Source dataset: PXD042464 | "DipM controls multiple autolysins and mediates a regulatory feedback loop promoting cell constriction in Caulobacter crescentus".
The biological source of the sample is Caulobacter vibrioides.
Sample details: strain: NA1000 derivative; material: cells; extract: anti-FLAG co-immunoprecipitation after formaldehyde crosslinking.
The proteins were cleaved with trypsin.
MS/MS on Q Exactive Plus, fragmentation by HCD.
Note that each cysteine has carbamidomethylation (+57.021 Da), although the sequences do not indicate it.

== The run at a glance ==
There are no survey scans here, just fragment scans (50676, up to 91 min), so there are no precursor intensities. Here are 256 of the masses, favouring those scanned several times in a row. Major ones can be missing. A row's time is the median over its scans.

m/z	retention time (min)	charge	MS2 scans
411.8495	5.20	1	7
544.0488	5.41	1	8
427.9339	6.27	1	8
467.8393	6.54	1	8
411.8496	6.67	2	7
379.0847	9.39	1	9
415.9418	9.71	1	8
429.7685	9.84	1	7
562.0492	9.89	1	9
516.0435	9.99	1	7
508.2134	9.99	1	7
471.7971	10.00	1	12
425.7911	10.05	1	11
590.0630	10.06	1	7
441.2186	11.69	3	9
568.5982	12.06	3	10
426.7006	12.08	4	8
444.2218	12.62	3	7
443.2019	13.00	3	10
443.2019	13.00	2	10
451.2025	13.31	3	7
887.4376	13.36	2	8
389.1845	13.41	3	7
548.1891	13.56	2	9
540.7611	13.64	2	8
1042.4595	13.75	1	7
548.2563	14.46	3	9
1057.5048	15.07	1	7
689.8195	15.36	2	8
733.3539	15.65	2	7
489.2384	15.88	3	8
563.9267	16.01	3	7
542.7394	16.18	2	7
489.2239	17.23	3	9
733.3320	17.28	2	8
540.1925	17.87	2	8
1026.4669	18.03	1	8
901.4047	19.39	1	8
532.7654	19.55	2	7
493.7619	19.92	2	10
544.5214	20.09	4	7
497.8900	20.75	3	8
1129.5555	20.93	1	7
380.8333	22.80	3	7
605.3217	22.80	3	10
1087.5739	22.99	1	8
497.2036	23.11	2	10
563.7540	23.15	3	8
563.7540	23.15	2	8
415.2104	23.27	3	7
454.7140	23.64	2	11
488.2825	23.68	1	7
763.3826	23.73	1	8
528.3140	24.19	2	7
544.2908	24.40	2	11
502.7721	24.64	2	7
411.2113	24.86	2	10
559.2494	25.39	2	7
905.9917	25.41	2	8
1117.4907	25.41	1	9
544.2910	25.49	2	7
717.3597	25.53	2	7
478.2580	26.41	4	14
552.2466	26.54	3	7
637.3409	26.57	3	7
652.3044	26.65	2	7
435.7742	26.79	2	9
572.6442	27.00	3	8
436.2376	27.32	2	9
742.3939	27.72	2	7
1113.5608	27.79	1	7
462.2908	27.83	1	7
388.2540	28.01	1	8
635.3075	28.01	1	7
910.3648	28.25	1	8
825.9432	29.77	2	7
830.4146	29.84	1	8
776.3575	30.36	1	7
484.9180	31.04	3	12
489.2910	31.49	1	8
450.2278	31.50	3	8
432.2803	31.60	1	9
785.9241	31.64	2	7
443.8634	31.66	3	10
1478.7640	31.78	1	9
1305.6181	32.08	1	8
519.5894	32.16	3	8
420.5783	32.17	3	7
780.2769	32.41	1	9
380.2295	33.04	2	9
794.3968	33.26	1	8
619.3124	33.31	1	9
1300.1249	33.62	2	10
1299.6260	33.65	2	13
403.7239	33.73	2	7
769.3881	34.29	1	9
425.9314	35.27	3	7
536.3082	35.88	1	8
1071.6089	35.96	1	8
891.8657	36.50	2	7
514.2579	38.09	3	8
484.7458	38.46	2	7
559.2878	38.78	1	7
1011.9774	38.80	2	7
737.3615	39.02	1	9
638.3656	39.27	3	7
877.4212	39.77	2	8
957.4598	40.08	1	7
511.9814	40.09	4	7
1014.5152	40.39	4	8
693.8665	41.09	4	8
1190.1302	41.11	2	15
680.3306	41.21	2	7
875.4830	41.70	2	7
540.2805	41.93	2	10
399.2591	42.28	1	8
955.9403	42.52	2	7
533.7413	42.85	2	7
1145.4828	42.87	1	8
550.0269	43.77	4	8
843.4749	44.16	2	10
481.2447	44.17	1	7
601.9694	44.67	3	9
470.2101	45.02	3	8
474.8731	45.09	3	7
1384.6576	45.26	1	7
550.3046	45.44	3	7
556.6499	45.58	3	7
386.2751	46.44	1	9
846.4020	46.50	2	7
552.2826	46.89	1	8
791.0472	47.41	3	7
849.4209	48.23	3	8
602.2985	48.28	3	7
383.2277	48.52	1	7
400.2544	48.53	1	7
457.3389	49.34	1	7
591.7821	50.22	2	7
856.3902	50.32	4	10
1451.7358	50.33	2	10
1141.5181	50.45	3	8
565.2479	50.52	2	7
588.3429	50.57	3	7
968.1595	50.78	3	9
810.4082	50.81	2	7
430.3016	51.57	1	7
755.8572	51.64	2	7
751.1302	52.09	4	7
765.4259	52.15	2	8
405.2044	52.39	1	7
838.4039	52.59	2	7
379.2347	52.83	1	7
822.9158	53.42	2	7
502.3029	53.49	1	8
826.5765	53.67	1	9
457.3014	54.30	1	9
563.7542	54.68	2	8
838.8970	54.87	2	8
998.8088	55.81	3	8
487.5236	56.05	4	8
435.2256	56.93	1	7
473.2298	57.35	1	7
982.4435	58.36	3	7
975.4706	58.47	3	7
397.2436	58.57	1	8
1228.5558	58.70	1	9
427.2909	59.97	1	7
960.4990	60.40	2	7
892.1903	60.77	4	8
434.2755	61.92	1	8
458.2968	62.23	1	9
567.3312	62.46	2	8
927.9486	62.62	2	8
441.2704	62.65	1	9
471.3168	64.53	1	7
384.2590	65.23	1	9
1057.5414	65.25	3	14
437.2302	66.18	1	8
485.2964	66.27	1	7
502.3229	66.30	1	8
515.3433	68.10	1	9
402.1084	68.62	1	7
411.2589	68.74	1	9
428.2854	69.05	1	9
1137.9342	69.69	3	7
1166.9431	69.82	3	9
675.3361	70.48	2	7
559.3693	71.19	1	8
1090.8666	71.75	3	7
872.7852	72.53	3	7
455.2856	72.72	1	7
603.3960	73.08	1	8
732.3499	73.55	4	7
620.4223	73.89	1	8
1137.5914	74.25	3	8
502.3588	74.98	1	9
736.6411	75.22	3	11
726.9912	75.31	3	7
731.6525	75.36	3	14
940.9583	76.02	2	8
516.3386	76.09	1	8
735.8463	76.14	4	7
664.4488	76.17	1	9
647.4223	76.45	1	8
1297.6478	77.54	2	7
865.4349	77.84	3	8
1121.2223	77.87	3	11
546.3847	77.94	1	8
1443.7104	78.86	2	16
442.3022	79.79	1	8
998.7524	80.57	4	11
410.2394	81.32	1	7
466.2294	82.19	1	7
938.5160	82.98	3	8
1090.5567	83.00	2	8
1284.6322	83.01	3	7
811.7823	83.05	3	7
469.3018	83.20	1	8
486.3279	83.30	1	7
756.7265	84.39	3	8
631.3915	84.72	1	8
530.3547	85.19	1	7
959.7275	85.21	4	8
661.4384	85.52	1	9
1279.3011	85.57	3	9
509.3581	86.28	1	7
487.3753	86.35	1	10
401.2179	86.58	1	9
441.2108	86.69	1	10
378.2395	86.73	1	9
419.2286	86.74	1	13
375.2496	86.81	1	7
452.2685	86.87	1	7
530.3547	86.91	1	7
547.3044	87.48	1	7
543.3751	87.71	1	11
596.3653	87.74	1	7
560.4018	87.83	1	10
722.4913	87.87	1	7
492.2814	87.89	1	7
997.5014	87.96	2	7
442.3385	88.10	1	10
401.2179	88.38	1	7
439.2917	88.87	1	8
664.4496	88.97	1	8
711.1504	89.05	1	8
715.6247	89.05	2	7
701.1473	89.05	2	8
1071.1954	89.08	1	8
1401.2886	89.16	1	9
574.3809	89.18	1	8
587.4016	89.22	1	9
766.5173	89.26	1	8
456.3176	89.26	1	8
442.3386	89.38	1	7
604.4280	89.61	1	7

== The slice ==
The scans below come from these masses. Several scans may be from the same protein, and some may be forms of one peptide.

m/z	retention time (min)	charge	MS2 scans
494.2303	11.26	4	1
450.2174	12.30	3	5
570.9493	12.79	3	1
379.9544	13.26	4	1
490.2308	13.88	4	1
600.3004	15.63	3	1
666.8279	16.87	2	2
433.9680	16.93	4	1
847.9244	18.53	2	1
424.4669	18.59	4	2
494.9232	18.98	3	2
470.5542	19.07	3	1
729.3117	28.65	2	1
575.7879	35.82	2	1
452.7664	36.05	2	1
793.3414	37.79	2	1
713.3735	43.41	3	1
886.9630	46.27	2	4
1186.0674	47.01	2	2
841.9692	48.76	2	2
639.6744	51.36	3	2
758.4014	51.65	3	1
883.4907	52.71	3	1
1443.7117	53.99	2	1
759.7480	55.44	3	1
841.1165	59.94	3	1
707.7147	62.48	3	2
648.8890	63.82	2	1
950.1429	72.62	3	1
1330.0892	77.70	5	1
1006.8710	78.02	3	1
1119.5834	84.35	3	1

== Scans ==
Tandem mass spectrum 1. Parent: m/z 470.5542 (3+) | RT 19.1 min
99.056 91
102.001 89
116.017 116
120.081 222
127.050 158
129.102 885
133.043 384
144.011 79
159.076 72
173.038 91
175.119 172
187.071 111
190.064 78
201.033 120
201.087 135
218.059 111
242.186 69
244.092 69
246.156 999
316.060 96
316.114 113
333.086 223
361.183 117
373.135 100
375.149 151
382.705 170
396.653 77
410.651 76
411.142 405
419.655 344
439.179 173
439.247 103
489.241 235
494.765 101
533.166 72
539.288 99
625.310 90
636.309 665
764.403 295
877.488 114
Peaks accounted for:
imm F: 120.08
a1+: 133.04
int DA-CO: 159.08
y1+: 175.12
int DA: 187.07
a2+: 190.06
int AE: 201.09
b2+: 218.06
int IK: 242.19
int QD: 244.09
y2+: 246.16
int DAE: 316.11
b3+: 333.09
y3+: 361.18
int GDAE: 373.14
y6++: 382.71
y7++: 439.25
y4+: 489.24
y8-H2O++: 494.77
b5+: 533.17
y9++: 539.29
y11++: 625.31
y5+: 636.31
y6+: 764.40
y7+: 877.49
Leading candidate: CGDAEIKFQDAR (prob. 0.99)

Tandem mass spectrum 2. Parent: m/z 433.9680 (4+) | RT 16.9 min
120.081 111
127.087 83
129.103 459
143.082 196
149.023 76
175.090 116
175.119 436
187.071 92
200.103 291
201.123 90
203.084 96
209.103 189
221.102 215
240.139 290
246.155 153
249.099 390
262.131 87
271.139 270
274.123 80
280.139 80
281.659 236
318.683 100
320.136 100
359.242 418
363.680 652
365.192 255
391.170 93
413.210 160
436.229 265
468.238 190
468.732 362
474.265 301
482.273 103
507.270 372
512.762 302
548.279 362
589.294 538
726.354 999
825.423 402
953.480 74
Peaks accounted for:
int AA: 143.08
int AM-CO: 175.09
y1+: 175.12
int AQ: 200.10
int AM: 203.08
int HA: 209.10
y2+: 246.16
int AAQ: 271.14
int AAM: 274.12
int HAA: 280.14
y3+: 359.24
y6++: 363.68
b3+: 365.19
y7++: 413.21
b4+: 436.23
y8-H2O++: 468.24
y8-NH3++: 468.73
y4+: 474.27
b5+: 507.27
y9++: 512.76
y10++: 548.28
y5+: 589.29
y6+: 726.35
y7+: 825.42
y8+: 953.48
Leading candidate: VQHAAMAAQVHDDIAR (prob. 0.99)

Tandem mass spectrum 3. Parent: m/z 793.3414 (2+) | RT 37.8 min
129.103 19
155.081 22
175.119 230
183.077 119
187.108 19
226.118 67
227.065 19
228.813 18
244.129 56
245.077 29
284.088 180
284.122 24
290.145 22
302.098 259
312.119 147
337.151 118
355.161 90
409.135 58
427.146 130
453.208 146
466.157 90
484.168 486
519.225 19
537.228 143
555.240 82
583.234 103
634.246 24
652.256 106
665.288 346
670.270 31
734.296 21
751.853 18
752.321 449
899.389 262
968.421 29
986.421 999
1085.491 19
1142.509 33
Peaks accounted for:
y1+: 175.12
b2-NH3+: 183.08
int VS: 187.11
int GVS-H2O: 226.12
int ED-H2O: 227.07
int GVS: 244.13
int ED: 245.08
int EDG-H2O: 284.09
y2+: 290.15
int EDG: 302.10
b3-NH3+: 312.12
b4-NH3+: 427.15
y3+: 453.21
b5-NH3+: 484.17
b6-NH3+: 583.23
y5+: 665.29
b7-NH3+: 670.27
y6+: 752.32
y7+: 899.39
y8+: 986.42
y9+: 1085.49
y10+: 1142.51
Leading candidate: QAEDGVSFSPDYDR (prob. 0.99)

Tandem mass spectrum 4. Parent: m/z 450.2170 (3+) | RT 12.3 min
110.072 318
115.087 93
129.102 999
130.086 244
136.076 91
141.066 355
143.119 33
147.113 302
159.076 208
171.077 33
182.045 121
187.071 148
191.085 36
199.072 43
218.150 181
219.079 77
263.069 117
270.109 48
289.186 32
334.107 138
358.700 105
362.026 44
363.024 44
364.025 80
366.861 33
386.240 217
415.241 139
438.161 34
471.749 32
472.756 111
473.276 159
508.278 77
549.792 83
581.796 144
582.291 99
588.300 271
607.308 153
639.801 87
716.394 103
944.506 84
Peaks accounted for:
y1-H2O+: 129.10
y1-NH3+: 130.09
y1+: 147.11
a2+: 159.08
b2+: 187.07
int M(ox)A-CO: 191.09
y2+: 218.15
int M(ox)A: 219.08
int DM(ox): 263.07
b3-CH4SO+: 270.11
y3+: 289.19
b3+: 334.11
y7++: 358.70
y4+: 386.24
y8++: 415.24
y9++: 472.76
y5+: 473.28
y10++: 508.28
y11-CH4SO++: 549.79
y11++: 581.80
y6+: 588.30
y7+: 716.39
y9+: 944.51
Leading candidate: ADM(ox)ADLKDSPAAK (prob. 0.99)

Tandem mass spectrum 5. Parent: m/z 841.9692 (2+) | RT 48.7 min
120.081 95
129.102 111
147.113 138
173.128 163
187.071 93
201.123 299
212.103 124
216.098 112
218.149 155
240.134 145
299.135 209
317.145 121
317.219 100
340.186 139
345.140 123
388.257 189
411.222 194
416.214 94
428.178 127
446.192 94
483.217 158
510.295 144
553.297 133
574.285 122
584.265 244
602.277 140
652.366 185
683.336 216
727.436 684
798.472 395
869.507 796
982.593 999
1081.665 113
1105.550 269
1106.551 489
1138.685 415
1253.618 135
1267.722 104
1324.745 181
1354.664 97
Peaks accounted for:
y1-H2O+: 129.10
y1+: 147.11
a2+: 173.13
int GE: 187.07
b2+: 201.12
int GTG: 216.10
y2+: 218.15
b3-H2O+: 240.13
int TGTG: 317.15
y3+: 317.22
int PLE: 340.19
int GTGE: 345.14
y4+: 388.26
int APLE: 411.22
b5+: 416.21
int PLEAV: 510.30
a7+: 574.29
b7-H2O+: 584.27
b7+: 602.28
b8-H2O+: 683.34
y7+: 727.44
y8+: 798.47
y9+: 869.51
y10+: 982.59
y11+: 1081.67
y12+: 1138.69
y13+: 1267.72
y14+: 1324.75
Leading candidate: VTGTGEGVIAAPLEAVAK (prob. 0.99)

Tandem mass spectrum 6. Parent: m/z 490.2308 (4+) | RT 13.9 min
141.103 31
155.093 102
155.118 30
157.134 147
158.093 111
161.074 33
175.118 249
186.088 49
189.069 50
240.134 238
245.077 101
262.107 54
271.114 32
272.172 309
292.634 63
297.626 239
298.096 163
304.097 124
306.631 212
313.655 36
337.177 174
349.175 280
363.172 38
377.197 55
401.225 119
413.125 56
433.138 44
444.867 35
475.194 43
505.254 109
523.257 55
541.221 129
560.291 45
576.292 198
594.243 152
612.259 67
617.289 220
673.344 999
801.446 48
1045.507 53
Peaks accounted for:
y1-NH3+: 158.09
int GM-CO: 161.07
y1+: 175.12
int GM: 189.07
int DE: 245.08
b4-H2O++: 262.11
b4++: 271.11
b5-H2O++: 297.63
b2+: 298.10
int GMD: 304.10
b5++: 306.63
y6++: 337.18
y9+++: 349.18
b6++: 363.17
y3+: 377.20
y7++: 401.23
b3+: 413.13
int GMDE: 433.14
int CDKA: 475.19
y4+: 505.25
y9++: 523.26
b4+: 541.22
y5+: 576.29
b5-H2O+: 594.24
b5+: 612.26
y11++: 617.29
y6+: 673.34
y7+: 801.45
y9+: 1045.51
Leading candidate: HCDKAIGMDEKPAQAMR (prob. 0.99)

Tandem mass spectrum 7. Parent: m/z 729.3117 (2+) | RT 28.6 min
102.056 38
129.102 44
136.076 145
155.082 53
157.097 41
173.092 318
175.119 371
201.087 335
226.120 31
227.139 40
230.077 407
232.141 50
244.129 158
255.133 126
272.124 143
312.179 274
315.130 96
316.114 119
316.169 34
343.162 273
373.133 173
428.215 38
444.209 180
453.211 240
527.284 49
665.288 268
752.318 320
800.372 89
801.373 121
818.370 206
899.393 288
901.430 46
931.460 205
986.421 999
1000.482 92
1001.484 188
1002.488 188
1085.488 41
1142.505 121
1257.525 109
Relative to scan 3, this peptide measures about 128.06 Da lighter. Shared peaks include scan 3's y1+, y3+, y5+, y6+, y7+, y8+, y9+ and y10+.
Peaks accounted for:
imm E: 102.06
int GV-CO: 129.10
imm Y: 136.08
int GV: 157.10
a2+: 173.09
y1+: 175.12
b2+: 201.09
int GVS-H2O: 226.12
int GVS: 244.13
int DGV: 272.12
b3+: 316.11
b4+: 373.13
y3+: 453.21
y5+: 665.29
y6+: 752.32
y7+: 899.39
y8+: 986.42
y9+: 1085.49
y10+: 1142.51
y11+: 1257.53
Leading candidate: AEDGVSFSPDYDR (prob. 0.99)

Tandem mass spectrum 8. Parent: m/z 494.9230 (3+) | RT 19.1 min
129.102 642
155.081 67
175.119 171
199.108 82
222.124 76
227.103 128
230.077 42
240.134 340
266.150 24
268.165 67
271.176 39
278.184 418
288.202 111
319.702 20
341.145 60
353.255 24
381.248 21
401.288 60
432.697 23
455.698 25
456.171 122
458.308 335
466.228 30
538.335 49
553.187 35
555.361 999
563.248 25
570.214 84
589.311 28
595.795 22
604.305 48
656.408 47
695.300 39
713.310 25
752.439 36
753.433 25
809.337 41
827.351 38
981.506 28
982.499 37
Peaks accounted for:
int PG: 155.08
y1+: 175.12
int TP: 199.11
int PE: 227.10
int ND: 230.08
b2-H2O+: 240.13
int PGI: 268.17
y2-NH3+: 271.18
y5++: 278.18
y2+: 288.20
y6-H2O++: 319.70
int PEN: 341.15
int PGIL: 381.25
y3+: 401.29
b8-H2O++: 455.70
int PEND: 456.17
y4+: 458.31
b4-H2O+: 466.23
y5-NH3+: 538.34
y5+: 555.36
int PENDN: 570.21
y11-H2O++: 604.31
y6+: 656.41
b6-H2O+: 695.30
b6+: 713.31
y7-H2O+: 752.44
b7-H2O+: 809.34
b7+: 827.35
y9-H2O+: 981.51
y9-NH3+: 982.50
Leading candidate: EKPENDNTPGILR (prob. 0.99)

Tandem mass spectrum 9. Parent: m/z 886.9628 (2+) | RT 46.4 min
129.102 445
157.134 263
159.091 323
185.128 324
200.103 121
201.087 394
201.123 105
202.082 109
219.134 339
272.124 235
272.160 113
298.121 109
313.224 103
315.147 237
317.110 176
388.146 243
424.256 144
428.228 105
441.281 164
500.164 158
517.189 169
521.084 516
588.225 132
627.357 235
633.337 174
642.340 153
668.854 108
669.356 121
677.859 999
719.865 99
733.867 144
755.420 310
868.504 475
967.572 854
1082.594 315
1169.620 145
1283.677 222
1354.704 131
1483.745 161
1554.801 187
Peaks accounted for: nothing assigned
Leading candidate: no confident match

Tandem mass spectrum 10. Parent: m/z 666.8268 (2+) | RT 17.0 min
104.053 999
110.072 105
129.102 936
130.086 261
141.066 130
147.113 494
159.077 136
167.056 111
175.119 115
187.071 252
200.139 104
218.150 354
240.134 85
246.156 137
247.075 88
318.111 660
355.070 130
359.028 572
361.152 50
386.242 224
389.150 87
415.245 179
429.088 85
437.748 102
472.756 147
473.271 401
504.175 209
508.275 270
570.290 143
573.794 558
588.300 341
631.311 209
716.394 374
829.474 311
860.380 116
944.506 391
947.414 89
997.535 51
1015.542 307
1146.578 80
Relative to scan 4, the neutral mass is about 15.99 Da lighter. The peaks in common include that scan's y4+, y5+, y6+, y7+, y8++, y9+, y9++ and y10++. Shifted by that mass, divided by the ion's charge: that scan's b3+ to 318.11, y11++ to 573.79.
Peaks accounted for:
imm M: 104.05
y1-H2O+: 129.10
y1-NH3+: 130.09
y1+: 147.11
a2+: 159.08
b2+: 187.07
y2-H2O+: 200.14
y2+: 218.15
int PAA: 240.13
int DM: 247.08
b3+: 318.11
a4+: 361.15
y4+: 386.24
b4+: 389.15
y8++: 415.25
y9++: 472.76
y5+: 473.27
b5+: 504.18
y10++: 508.28
y6-H2O+: 570.29
y11++: 573.79
y6+: 588.30
y12++: 631.31
y7+: 716.39
y8+: 829.47
b8+: 860.38
y9+: 944.51
b9+: 947.41
y10-H2O+: 997.54
y10+: 1015.54
y11+: 1146.58
Leading candidate: ADMADLKDSPAAK (prob. 0.99)

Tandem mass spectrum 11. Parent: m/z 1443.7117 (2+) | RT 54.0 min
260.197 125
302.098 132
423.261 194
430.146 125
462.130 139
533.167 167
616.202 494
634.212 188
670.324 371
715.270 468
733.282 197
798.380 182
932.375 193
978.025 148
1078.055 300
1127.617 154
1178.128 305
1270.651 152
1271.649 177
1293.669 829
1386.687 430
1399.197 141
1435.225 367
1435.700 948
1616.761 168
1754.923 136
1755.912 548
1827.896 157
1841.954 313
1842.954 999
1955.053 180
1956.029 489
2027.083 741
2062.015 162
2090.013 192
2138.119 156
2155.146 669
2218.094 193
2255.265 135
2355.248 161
Peaks accounted for:
y2+: 260.20
b3+: 302.10
y3+: 423.26
b4+: 462.13
b5+: 533.17
b6-H2O+: 616.20
b6+: 634.21
y5+: 670.32
b7-H2O+: 715.27
b7+: 733.28
y6+: 798.38
b9+: 932.38
y17++: 978.03
y10+: 1270.65
y10+ iso1: 1271.65
b16+: 1616.76
y15+: 1754.92
y16+: 1841.95
y17+: 1955.05
Leading candidate: DADCATVQALSGGTIRPIYVQSCYLK (prob. 0.99)

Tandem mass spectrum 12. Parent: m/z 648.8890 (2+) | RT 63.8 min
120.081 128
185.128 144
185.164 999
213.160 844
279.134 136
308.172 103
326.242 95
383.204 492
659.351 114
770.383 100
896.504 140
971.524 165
Peaks accounted for:
int IA: 185.13
a2+: 185.16
b2+: 213.16
int IHG: 308.17
b3+: 326.24
y4+: 383.20
y6+: 659.35
y7-NH3+: 770.38
y9+: 971.52
Leading candidate: VLIALQYIHGIG (prob. 0.90)

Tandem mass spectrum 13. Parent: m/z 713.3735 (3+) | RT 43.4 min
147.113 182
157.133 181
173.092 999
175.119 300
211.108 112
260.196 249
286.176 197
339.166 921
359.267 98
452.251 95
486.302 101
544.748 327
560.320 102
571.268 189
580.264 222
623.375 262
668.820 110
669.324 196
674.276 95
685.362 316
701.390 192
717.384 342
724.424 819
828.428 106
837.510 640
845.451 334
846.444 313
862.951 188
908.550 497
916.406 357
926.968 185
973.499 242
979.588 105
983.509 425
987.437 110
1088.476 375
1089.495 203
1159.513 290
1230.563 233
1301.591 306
Peaks accounted for:
y1+: 147.11
b2+: 173.09
y2+: 260.20
b3+: 286.18
y3+: 359.27
b10++: 544.75
b11-H2O++: 571.27
b11++: 580.26
y5+: 623.38
y6+: 724.42
y7+: 837.51
y8+: 908.55
y17++: 926.97
y9+: 979.59
y18++: 983.51
b10+: 1088.48
b11+: 1159.51
b12+: 1230.56
b13+: 1301.59
Leading candidate: TALEERSEGDAAALTTYVIK (prob. 0.99)

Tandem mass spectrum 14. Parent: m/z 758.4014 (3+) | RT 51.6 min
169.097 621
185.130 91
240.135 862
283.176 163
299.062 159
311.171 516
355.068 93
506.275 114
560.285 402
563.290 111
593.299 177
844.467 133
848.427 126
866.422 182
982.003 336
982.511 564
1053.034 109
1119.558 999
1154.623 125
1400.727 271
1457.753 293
Peaks accounted for:
b2+: 169.10
b3+: 240.14
y18++: 1053.03
Leading candidate: APALVFVTHNVEEAVYMARR (prob. 0.35) or other (prob. 0.65)

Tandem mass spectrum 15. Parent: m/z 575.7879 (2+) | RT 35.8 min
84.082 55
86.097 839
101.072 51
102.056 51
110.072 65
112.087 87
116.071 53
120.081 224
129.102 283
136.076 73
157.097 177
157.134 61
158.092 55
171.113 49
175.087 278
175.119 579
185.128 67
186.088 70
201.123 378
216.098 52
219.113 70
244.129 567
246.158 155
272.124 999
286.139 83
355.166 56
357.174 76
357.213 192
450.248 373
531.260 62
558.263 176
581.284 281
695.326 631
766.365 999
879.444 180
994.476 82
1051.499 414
Peaks accounted for:
imm L/I: 86.10
imm R-NH3: 112.09
imm F: 120.08
a2+: 129.10
b2+: 157.10
int IA-CO: 157.13
y1-NH3+: 158.09
y1+: 175.12
int IA: 185.13
int AN: 186.09
int FA: 219.11
a3+: 244.13
y2+: 246.16
b3+: 272.12
int GDI: 286.14
int GDIA: 357.17
y4+: 450.25
y5+: 581.28
y6+: 695.33
y7+: 766.37
y8+: 879.44
y9+: 994.48
y10+: 1051.50
Leading candidate: VGDIANMGFAR (prob. 0.99)

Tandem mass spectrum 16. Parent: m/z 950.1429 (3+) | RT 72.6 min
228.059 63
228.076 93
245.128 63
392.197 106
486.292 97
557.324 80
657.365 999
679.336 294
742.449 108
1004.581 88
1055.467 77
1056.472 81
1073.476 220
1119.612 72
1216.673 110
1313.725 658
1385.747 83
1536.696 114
Peaks accounted for:
int PF: 245.13
int PFF: 392.20
y12++: 657.37
y7+: 742.45
y9+: 1004.58
b10-H2O+: 1055.47
b10-H2O+ iso1: 1056.47
b10+: 1073.48
y10+: 1119.61
y11+: 1216.67
y12+: 1313.73
Leading candidate: AHPEMSLGSYPFFAPPDVYGANLVLR (prob. 0.60) or other (prob. 0.40)

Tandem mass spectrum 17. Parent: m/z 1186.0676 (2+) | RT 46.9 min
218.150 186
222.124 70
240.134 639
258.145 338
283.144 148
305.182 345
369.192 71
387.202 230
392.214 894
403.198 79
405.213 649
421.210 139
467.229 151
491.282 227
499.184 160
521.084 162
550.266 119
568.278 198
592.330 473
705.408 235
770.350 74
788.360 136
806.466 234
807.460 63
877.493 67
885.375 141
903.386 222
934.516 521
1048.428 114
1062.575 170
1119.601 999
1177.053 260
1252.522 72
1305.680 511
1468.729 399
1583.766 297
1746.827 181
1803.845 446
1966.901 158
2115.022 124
Peaks accounted for: nothing assigned
Leading candidate: none found

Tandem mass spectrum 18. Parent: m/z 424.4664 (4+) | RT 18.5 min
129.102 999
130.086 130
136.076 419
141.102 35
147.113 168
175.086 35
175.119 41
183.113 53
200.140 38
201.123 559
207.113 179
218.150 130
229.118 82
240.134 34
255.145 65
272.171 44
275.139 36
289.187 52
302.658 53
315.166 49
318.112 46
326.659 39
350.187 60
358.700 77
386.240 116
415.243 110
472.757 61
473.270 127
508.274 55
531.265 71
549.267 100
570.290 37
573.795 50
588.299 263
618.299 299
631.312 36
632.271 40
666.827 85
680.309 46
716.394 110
Compared with scan 10, this peptide measures about 362.20 Da heavier. The peaks in common include that scan's y5+, y6+, y7+, y8++, y9++, y10++, y11++ and y12++. Shifted by that mass: that scan's b2+ to 549.27 (b5+ here), b3+ to 680.31 (b6+ here).
Peaks accounted for:
y1-H2O+: 129.10
y1-NH3+: 130.09
imm Y: 136.08
y1+: 147.11
y2-H2O+: 200.14
y2-NH3+: 201.12
a2+: 207.11
y2+: 218.15
int DL: 229.12
int PAA: 240.13
b5++: 275.14
y3+: 289.19
int KAD: 315.17
int ADM: 318.11
y7-NH3++: 350.19
y7++: 358.70
y4+: 386.24
y8++: 415.24
y9++: 472.76
y5+: 473.27
y10++: 508.27
b5+: 549.27
y6-H2O+: 570.29
y11++: 573.80
y6+: 588.30
y12++: 631.31
y13++: 666.83
b6+: 680.31
y7+: 716.39
Leading candidate: AYKADMADLKDSPAAK (prob. 0.99)

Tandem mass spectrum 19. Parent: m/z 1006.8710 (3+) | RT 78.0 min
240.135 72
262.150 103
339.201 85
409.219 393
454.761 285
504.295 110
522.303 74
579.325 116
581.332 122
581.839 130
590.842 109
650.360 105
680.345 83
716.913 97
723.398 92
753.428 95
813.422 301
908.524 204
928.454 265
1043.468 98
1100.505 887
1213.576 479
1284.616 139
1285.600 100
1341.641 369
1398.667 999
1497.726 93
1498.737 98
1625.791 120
Peaks accounted for:
int PAA: 240.14
y2+: 262.15
b3-NH3+: 339.20
y3+: 409.22
b9++: 454.76
b10++: 504.30
y4+: 522.30
y5+: 579.33
b12-H2O++: 581.33
b12-H2O++ iso1: 581.84
y6+: 650.36
b15-H2O++: 716.91
y7+: 813.42
b9+: 908.52
y8+: 928.45
y9+: 1043.47
y10+: 1100.51
y11+: 1213.58
y12+: 1284.62
y13+: 1341.64
y14+: 1398.67
y15+: 1497.73
y15+ iso1: 1498.74
y17+: 1625.79
Leading candidate: NLKPAAVVDVATLTGAVGGALGDDYAGLFSR (prob. 0.99)

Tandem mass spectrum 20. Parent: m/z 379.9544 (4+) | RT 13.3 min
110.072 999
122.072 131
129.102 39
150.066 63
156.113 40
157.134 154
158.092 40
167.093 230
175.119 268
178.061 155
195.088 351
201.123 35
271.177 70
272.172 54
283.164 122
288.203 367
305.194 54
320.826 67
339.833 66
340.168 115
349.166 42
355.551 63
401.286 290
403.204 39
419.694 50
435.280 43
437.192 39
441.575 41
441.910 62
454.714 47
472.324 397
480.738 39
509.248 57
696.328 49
Peaks accounted for:
imm H: 110.07
y1-NH3+: 158.09
a2+: 167.09
y1+: 175.12
b2+: 195.09
y2-NH3+: 271.18
y2+: 288.20
y5++: 305.19
b9+++: 349.17
y9+++: 355.55
y3+: 401.29
y11+++: 441.58
y11+++ iso1: 441.91
b8++: 454.71
y4+: 472.32
Leading candidate: GHEEVREAHAILR (prob. 0.99)

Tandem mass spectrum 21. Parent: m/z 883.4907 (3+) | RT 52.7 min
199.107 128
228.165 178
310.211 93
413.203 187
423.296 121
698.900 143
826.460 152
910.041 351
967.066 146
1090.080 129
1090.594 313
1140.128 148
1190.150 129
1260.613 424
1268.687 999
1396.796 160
Peaks accounted for:
int PT: 199.11
int PVL: 310.21
int PTVD: 413.20
int PVLL: 423.30
y13++: 698.90
y17++: 910.04
y18++: 967.07
y20++: 1090.08
y22++: 1190.15
y12+: 1268.69
y13+: 1396.80
Leading candidate: TAPTVDMNPVLLKPQSDIGAQVVVR (prob. 0.90)

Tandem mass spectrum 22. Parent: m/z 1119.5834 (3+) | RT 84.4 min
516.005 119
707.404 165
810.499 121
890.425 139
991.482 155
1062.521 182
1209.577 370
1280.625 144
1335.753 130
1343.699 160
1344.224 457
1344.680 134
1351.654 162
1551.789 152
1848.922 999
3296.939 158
Peaks accounted for:
y8+: 890.43
y9+: 991.48
y10+: 1062.52
y11+: 1209.58
y12+: 1280.63
y27++: 1343.70
y13+: 1351.65
y15+: 1551.79
y18+: 1848.92
Leading candidate: ALVNDSAPVTVLTGGLPAETVAAFATGMGIGHYR (prob. 0.90)

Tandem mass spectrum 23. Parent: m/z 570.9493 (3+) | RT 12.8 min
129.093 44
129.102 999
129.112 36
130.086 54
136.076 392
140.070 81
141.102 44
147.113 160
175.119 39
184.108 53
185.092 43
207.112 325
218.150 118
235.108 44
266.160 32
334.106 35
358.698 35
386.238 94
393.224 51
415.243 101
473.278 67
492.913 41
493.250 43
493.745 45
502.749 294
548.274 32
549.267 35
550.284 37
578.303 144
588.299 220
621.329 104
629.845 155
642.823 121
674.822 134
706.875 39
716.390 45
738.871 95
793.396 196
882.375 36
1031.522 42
Compared with scan 18, this peptide measures about 15.99 Da heavier. Shared peaks include that scan's b5+, y1+, y2+, y4+, y6+, y7+, y7++ and y8++. Moved by the same mass, divided by the ion's charge: scan 18's y13++ to 674.82.
Peaks accounted for:
y1-H2O+: 129.10
y1-NH3+: 130.09
imm Y: 136.08
y1+: 147.11
int SP: 185.09
a2+: 207.11
y2+: 218.15
b2+: 235.11
int ADM(ox): 334.11
y7++: 358.70
y4+: 386.24
y8++: 415.24
y14+++: 492.91
y14+++ iso1: 493.25
b5+: 549.27
y6+: 588.30
y13-CH4SO++: 642.82
y13++: 674.82
y14-CH4SO++: 706.88
y7+: 716.39
y14++: 738.87
b8+: 882.38
Leading candidate: AYKADM(ox)ADLKDSPAAK (prob. 0.99)

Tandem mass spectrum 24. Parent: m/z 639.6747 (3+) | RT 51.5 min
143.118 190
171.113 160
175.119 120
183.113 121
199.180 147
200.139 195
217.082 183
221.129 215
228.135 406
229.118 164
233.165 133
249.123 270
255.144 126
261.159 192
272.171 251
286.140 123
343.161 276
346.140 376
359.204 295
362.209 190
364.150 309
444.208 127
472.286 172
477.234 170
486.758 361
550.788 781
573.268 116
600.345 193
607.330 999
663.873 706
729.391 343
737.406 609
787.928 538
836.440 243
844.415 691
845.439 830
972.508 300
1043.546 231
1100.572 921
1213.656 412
Peaks accounted for:
int GL-CO: 143.12
int GL: 171.11
y1+: 175.12
a3+: 200.14
int DT: 217.08
int TF-CO: 221.13
b3+: 228.14
int LD: 229.12
int FL-CO: 233.17
int TF: 249.12
y2-NH3+: 255.14
int FL: 261.16
y2+: 272.17
int GLD: 286.14
b4+: 343.16
int DTF-H2O: 346.14
y3+: 359.20
int TFL: 362.21
int DTF: 364.15
b5+: 444.21
y4+: 472.29
int LDTF: 477.23
y8++: 486.76
y10++: 550.79
b6-H2O+: 573.27
y5+: 600.35
y11++: 607.33
y12++: 663.87
y6+: 729.39
y13++: 737.41
y14++: 787.93
y15-H2O++: 836.44
y7+: 844.42
y15++: 845.44
y8+: 972.51
y9+: 1043.55
y10+: 1100.57
y11+: 1213.66
Leading candidate: GGLDTFLLGAKDEQLSPR (prob. 0.99)

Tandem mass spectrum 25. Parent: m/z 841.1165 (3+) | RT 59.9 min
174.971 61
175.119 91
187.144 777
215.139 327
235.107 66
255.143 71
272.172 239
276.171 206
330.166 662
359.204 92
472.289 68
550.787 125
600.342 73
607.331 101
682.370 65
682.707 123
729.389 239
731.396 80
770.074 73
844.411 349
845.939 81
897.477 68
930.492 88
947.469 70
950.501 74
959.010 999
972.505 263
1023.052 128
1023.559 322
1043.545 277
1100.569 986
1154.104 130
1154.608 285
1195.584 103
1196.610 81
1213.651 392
Against scan 24, the neutral mass is about 604.33 Da heavier. Shared peaks include scan 24's y6+, y7+, y8+, y9+, y10+, y10++, y11+ and y11++.
Peaks accounted for:
y1+: 175.12
a2+: 187.14
b2+: 215.14
y2-NH3+: 255.14
y2+: 272.17
int FK: 276.17
b3+: 330.17
y3+: 359.20
y4+: 472.29
y10++: 550.79
y5+: 600.34
y11++: 607.33
y6+: 729.39
y20+++: 731.40
y7+: 844.41
y17++: 930.49
y18-NH3++: 950.50
y18++: 959.01
y8+: 972.51
y19++: 1023.05
y9+: 1043.55
y10+: 1100.57
y21++: 1154.10
y21++ iso1: 1154.61
b11+: 1195.58
y11+: 1213.65
Leading candidate: TLDFKGGLDTFLLGAKDEQLSPR (prob. 0.99)

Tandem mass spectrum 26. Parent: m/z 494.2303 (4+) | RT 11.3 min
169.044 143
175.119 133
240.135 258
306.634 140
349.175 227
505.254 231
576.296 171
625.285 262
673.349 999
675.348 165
Compared with scan 6, the neutral mass is about 16.00 Da heavier. Recurring here: scan 6's b5++, y1+, y4+, y5+, y6+ and y9+++. Moved by the same mass, divided by the ion's charge: scan 6's y11++ to 625.29.
Peaks accounted for:
y1+: 175.12
b5++: 306.63
y9+++: 349.18
y4+: 505.25
y5+: 576.30
y11++: 625.29
y6+: 673.35
Leading candidate: HCDKAIGM(ox)DEKPAQAMR (prob. 0.90)

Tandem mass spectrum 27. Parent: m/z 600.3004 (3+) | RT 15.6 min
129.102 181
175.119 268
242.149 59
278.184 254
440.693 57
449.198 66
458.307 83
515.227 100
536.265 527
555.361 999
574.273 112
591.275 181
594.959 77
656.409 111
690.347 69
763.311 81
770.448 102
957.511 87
Against scan 8, the neutral mass is about 316.13 Da heavier. The peaks in common include that scan's y1+, y4+, y5+, y5++ and y6+.
Peaks accounted for:
y1+: 175.12
y5++: 278.18
b7-NH3++: 449.20
y4+: 458.31
b8++: 515.23
y5+: 555.36
b4+: 574.27
y6+: 656.41
y7+: 770.45
Leading candidate: CREKPENDNTPGILR (prob. 0.90)

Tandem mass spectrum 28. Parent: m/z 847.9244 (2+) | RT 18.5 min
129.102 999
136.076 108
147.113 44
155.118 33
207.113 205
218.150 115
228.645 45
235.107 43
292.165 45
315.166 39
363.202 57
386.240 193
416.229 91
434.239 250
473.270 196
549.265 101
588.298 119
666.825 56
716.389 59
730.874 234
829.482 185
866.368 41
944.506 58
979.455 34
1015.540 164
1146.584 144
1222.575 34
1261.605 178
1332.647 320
Same neutral mass as scan 18, at another charge and at about the same time. The peaks in common include scan 18's b5+, y1+, y2+, y4+, y5+, y6+, y7+ and y13++.
Peaks accounted for:
y1-H2O+: 129.10
imm Y: 136.08
y1+: 147.11
a2+: 207.11
y2+: 218.15
b2+: 235.11
int YK: 292.17
int KAD: 315.17
b3+: 363.20
y4+: 386.24
b4-H2O+: 416.23
b4+: 434.24
y5+: 473.27
b5+: 549.27
y6+: 588.30
y13++: 666.83
y7+: 716.39
y14++: 730.87
y8+: 829.48
b8+: 866.37
y9+: 944.51
b9+: 979.46
y10+: 1015.54
y11+: 1146.58
b11+: 1222.58
y12+: 1261.61
y13+: 1332.65
Leading candidate: AYKADMADLKDSPAAK (prob. 0.99)

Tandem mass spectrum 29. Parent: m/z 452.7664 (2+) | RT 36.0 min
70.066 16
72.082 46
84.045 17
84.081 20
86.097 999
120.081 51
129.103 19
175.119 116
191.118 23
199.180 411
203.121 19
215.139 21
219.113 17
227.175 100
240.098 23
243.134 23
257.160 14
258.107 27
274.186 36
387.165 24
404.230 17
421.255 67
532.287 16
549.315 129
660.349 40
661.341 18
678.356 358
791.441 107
Peaks accounted for:
imm V: 72.08
imm E-H2O: 84.05
imm L/I: 86.10
imm F: 120.08
y1+: 175.12
a2+: 199.18
int LE-CO: 215.14
b2+: 227.18
int EQ-H2O: 240.10
int LE: 243.13
y2-NH3+: 257.16
int EQ: 258.11
y2+: 274.19
y3-NH3+: 404.23
y3+: 421.26
y4-NH3+: 532.29
y4+: 549.32
y5-H2O+: 660.35
y5+: 678.36
y6+: 791.44
Leading candidate: LLEQFVR (prob. 0.99)

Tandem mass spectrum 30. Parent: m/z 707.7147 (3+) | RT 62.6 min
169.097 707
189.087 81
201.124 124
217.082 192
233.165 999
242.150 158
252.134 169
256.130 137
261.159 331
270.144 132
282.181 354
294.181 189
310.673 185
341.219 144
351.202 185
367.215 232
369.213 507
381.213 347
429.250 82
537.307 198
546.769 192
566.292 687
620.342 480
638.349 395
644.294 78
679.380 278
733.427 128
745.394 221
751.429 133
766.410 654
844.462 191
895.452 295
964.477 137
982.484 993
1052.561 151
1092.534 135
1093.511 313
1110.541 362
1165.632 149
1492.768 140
Peaks accounted for:
int PA: 169.10
int SE-CO: 189.09
int LS: 201.12
int SE: 217.08
a2+: 233.17
int LQ: 242.15
int PAT-H2O: 252.13
int SPA: 256.13
b2+: 261.16
int PAT: 270.14
int LPA: 282.18
y2+: 294.18
int PALS: 369.21
y3+: 381.21
b4+: 429.25
int PALSPA: 537.31
y10-H2O++: 546.77
y5+: 566.29
y6+: 679.38
y7+: 766.41
y8+: 895.45
y9-H2O+: 964.48
y9+: 982.48
y10-H2O+: 1092.53
y10-NH3+: 1093.51
y10+: 1110.54
y14+: 1492.77
Leading candidate: FLPALSPATLQSESLGQSFK (prob. 0.99)

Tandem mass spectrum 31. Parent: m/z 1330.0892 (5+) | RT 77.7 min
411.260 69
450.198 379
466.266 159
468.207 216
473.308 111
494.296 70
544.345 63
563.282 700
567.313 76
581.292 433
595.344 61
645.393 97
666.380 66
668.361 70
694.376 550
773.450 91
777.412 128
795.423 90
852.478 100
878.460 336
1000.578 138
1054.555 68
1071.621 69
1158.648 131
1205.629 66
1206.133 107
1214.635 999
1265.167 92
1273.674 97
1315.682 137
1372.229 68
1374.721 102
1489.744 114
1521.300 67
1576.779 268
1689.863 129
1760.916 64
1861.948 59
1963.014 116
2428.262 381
Peaks accounted for: nothing assigned
Leading candidate: unidentified

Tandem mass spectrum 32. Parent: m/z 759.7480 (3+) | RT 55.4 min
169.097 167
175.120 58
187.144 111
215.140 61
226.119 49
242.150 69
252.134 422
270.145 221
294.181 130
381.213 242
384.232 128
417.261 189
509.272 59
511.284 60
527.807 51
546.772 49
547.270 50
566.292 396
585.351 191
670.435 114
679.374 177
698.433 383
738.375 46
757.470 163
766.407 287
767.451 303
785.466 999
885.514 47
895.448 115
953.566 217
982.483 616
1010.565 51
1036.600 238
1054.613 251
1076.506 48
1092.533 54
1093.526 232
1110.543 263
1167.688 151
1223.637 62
Relative to scan 30, this peptide measures about 156.10 Da heavier. The peaks in common include that scan's y2+, y3+, y5+, y6+, y7+, y8+, y9+ and y10+. Moved by the same mass: that scan's b2+ to 417.26 (b3+ here), b4+ to 585.35 (b5+ here).
Peaks accounted for:
int PA: 169.10
int TL-CO: 187.14
int TL: 215.14
int LQ: 242.15
int PAT-H2O: 252.13
int PAT: 270.15
y2+: 294.18
y3+: 381.21
b7-H2O++: 384.23
b3+: 417.26
y4+: 509.27
int PATLQ: 511.28
b10++: 527.81
y10-H2O++: 546.77
y10-H2O++ iso1: 547.27
y5+: 566.29
b5+: 585.35
y6+: 679.37
b6+: 698.43
y14-NH3++: 738.38
a7+: 757.47
y7+: 766.41
b7-H2O+: 767.45
b7+: 785.47
y8+: 895.45
b9+: 953.57
y9+: 982.48
b10-H2O+: 1036.60
b10+: 1054.61
y10-H2O+: 1092.53
y10-NH3+: 1093.53
y10+: 1110.54
b11+: 1167.69
y11+: 1223.64
Leading candidate: RFLPALSPATLQSESLGQSFK (prob. 0.99)

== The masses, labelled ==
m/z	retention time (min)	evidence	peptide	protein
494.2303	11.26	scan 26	HCDKAIGM(ox)DEKPAQAMR	plsX
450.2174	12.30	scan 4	ADM(ox)ADLKDSPAAK	Lysozyme inhibitor LprI-like N-terminal domain-containing protein (A0A0H3CBD6)
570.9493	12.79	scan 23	AYKADM(ox)ADLKDSPAAK	Lysozyme inhibitor LprI-like N-terminal domain-containing protein (A0A0H3CBD6)
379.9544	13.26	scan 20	GHEEVREAHAILR	plsX
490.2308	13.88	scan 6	HCDKAIGMDEKPAQAMR	plsX
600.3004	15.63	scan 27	CREKPENDNTPGILR	Lysozyme inhibitor LprI-like N-terminal domain-containing protein (A0A0H3CBD6)
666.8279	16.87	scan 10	ADMADLKDSPAAK	Lysozyme inhibitor LprI-like N-terminal domain-containing protein (A0A0H3CBD6)
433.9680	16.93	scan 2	VQHAAMAAQVHDDIAR	cdzA
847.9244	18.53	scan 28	AYKADMADLKDSPAAK	Lysozyme inhibitor LprI-like N-terminal domain-containing protein (A0A0H3CBD6)
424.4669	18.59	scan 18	AYKADMADLKDSPAAK	Lysozyme inhibitor LprI-like N-terminal domain-containing protein (A0A0H3CBD6)
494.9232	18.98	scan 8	EKPENDNTPGILR	Lysozyme inhibitor LprI-like N-terminal domain-containing protein (A0A0H3CBD6)
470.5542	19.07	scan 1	CGDAEIKFQDAR	Lysozyme inhibitor LprI-like N-terminal domain-containing protein (A0A0H3CBD6)
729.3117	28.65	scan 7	AEDGVSFSPDYDR	Lysozyme inhibitor LprI-like N-terminal domain-containing protein (A0A0H3CBD6)
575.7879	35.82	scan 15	VGDIANMGFAR	cobQ
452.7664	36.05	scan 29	LLEQFVR	pepA
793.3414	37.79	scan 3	QAEDGVSFSPDYDR	Lysozyme inhibitor LprI-like N-terminal domain-containing protein (A0A0H3CBD6)
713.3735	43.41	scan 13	TALEERSEGDAAALTTYVIK	Ubiquinol-cytochrome C reductase chaperone (A0A0H3C9C4)
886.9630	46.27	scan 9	unknown	-
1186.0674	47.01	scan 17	unknown	-
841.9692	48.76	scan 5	VTGTGEGVIAAPLEAVAK	Competence/damage-inducible protein CinA (A0A0H3CBF9)
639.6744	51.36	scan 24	GGLDTFLLGAKDEQLSPR	rpmB
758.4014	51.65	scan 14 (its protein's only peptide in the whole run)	APALVFVTHNVEEAVYMARR (only a guess)	malK, if the peptide is right (rests on one peptide)
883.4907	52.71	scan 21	TAPTVDMNPVLLKPQSDIGAQVVVR	cobQ
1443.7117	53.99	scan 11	DADCATVQALSGGTIRPIYVQSCYLK	Lysozyme inhibitor LprI-like N-terminal domain-containing protein (A0A0H3CBD6)
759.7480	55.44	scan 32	RFLPALSPATLQSESLGQSFK	rpmB
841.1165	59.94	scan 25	TLDFKGGLDTFLLGAKDEQLSPR	rpmB
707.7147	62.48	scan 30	FLPALSPATLQSESLGQSFK	rpmB
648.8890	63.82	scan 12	VLIALQYIHGIG	rpsM
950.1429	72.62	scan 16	AHPEMSLGSYPFFAPPDVYGANLVLR (uncertain)	Competence/damage-inducible protein CinA (A0A0H3CBF9), if the peptide is right
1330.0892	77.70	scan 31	unknown	-
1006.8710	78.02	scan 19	NLKPAAVVDVATLTGAVGGALGDDYAGLFSR	pepA
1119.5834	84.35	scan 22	ALVNDSAPVTVLTGGLPAETVAAFATGMGIGHYR	pepA

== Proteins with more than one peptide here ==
- Scans 1, 3, 4, 7, 8, 10, 11, 18, 23, 27 and 28: 8 peptides of Lysozyme inhibitor LprI-like N-terminal domain-containing protein (CCNA_03089, A0A0H3CBD6). These scans cover residues 23-63, 67-82 and 97-122 of its 137 residues.
- Scans 6, 20 and 26: 2 peptides of Phosphate acyltransferase (plsX, Q9A8I5). These scans cover residues 64-80 and 191-203 of its 360 residues.
- Scans 15 and 21: 2 peptides of Cobyric acid synthase (cobQ, A0A0H3C8A6). These scans cover residues 67-91 and 143-153 of its 484 residues.
- Scans 19, 22 and 29: 3 peptides of Probable cytosol aminopeptidase (pepA, A0A0H3C759). These scans cover residues 134-167, 393-423 and 517-523 of its 537 residues.
- Scans 24, 25, 30 and 32: 4 peptides of Large ribosomal subunit protein bL28 (rpmB, B8H0R5). These scans cover residues 28-48 and 58-80 of its 99 residues.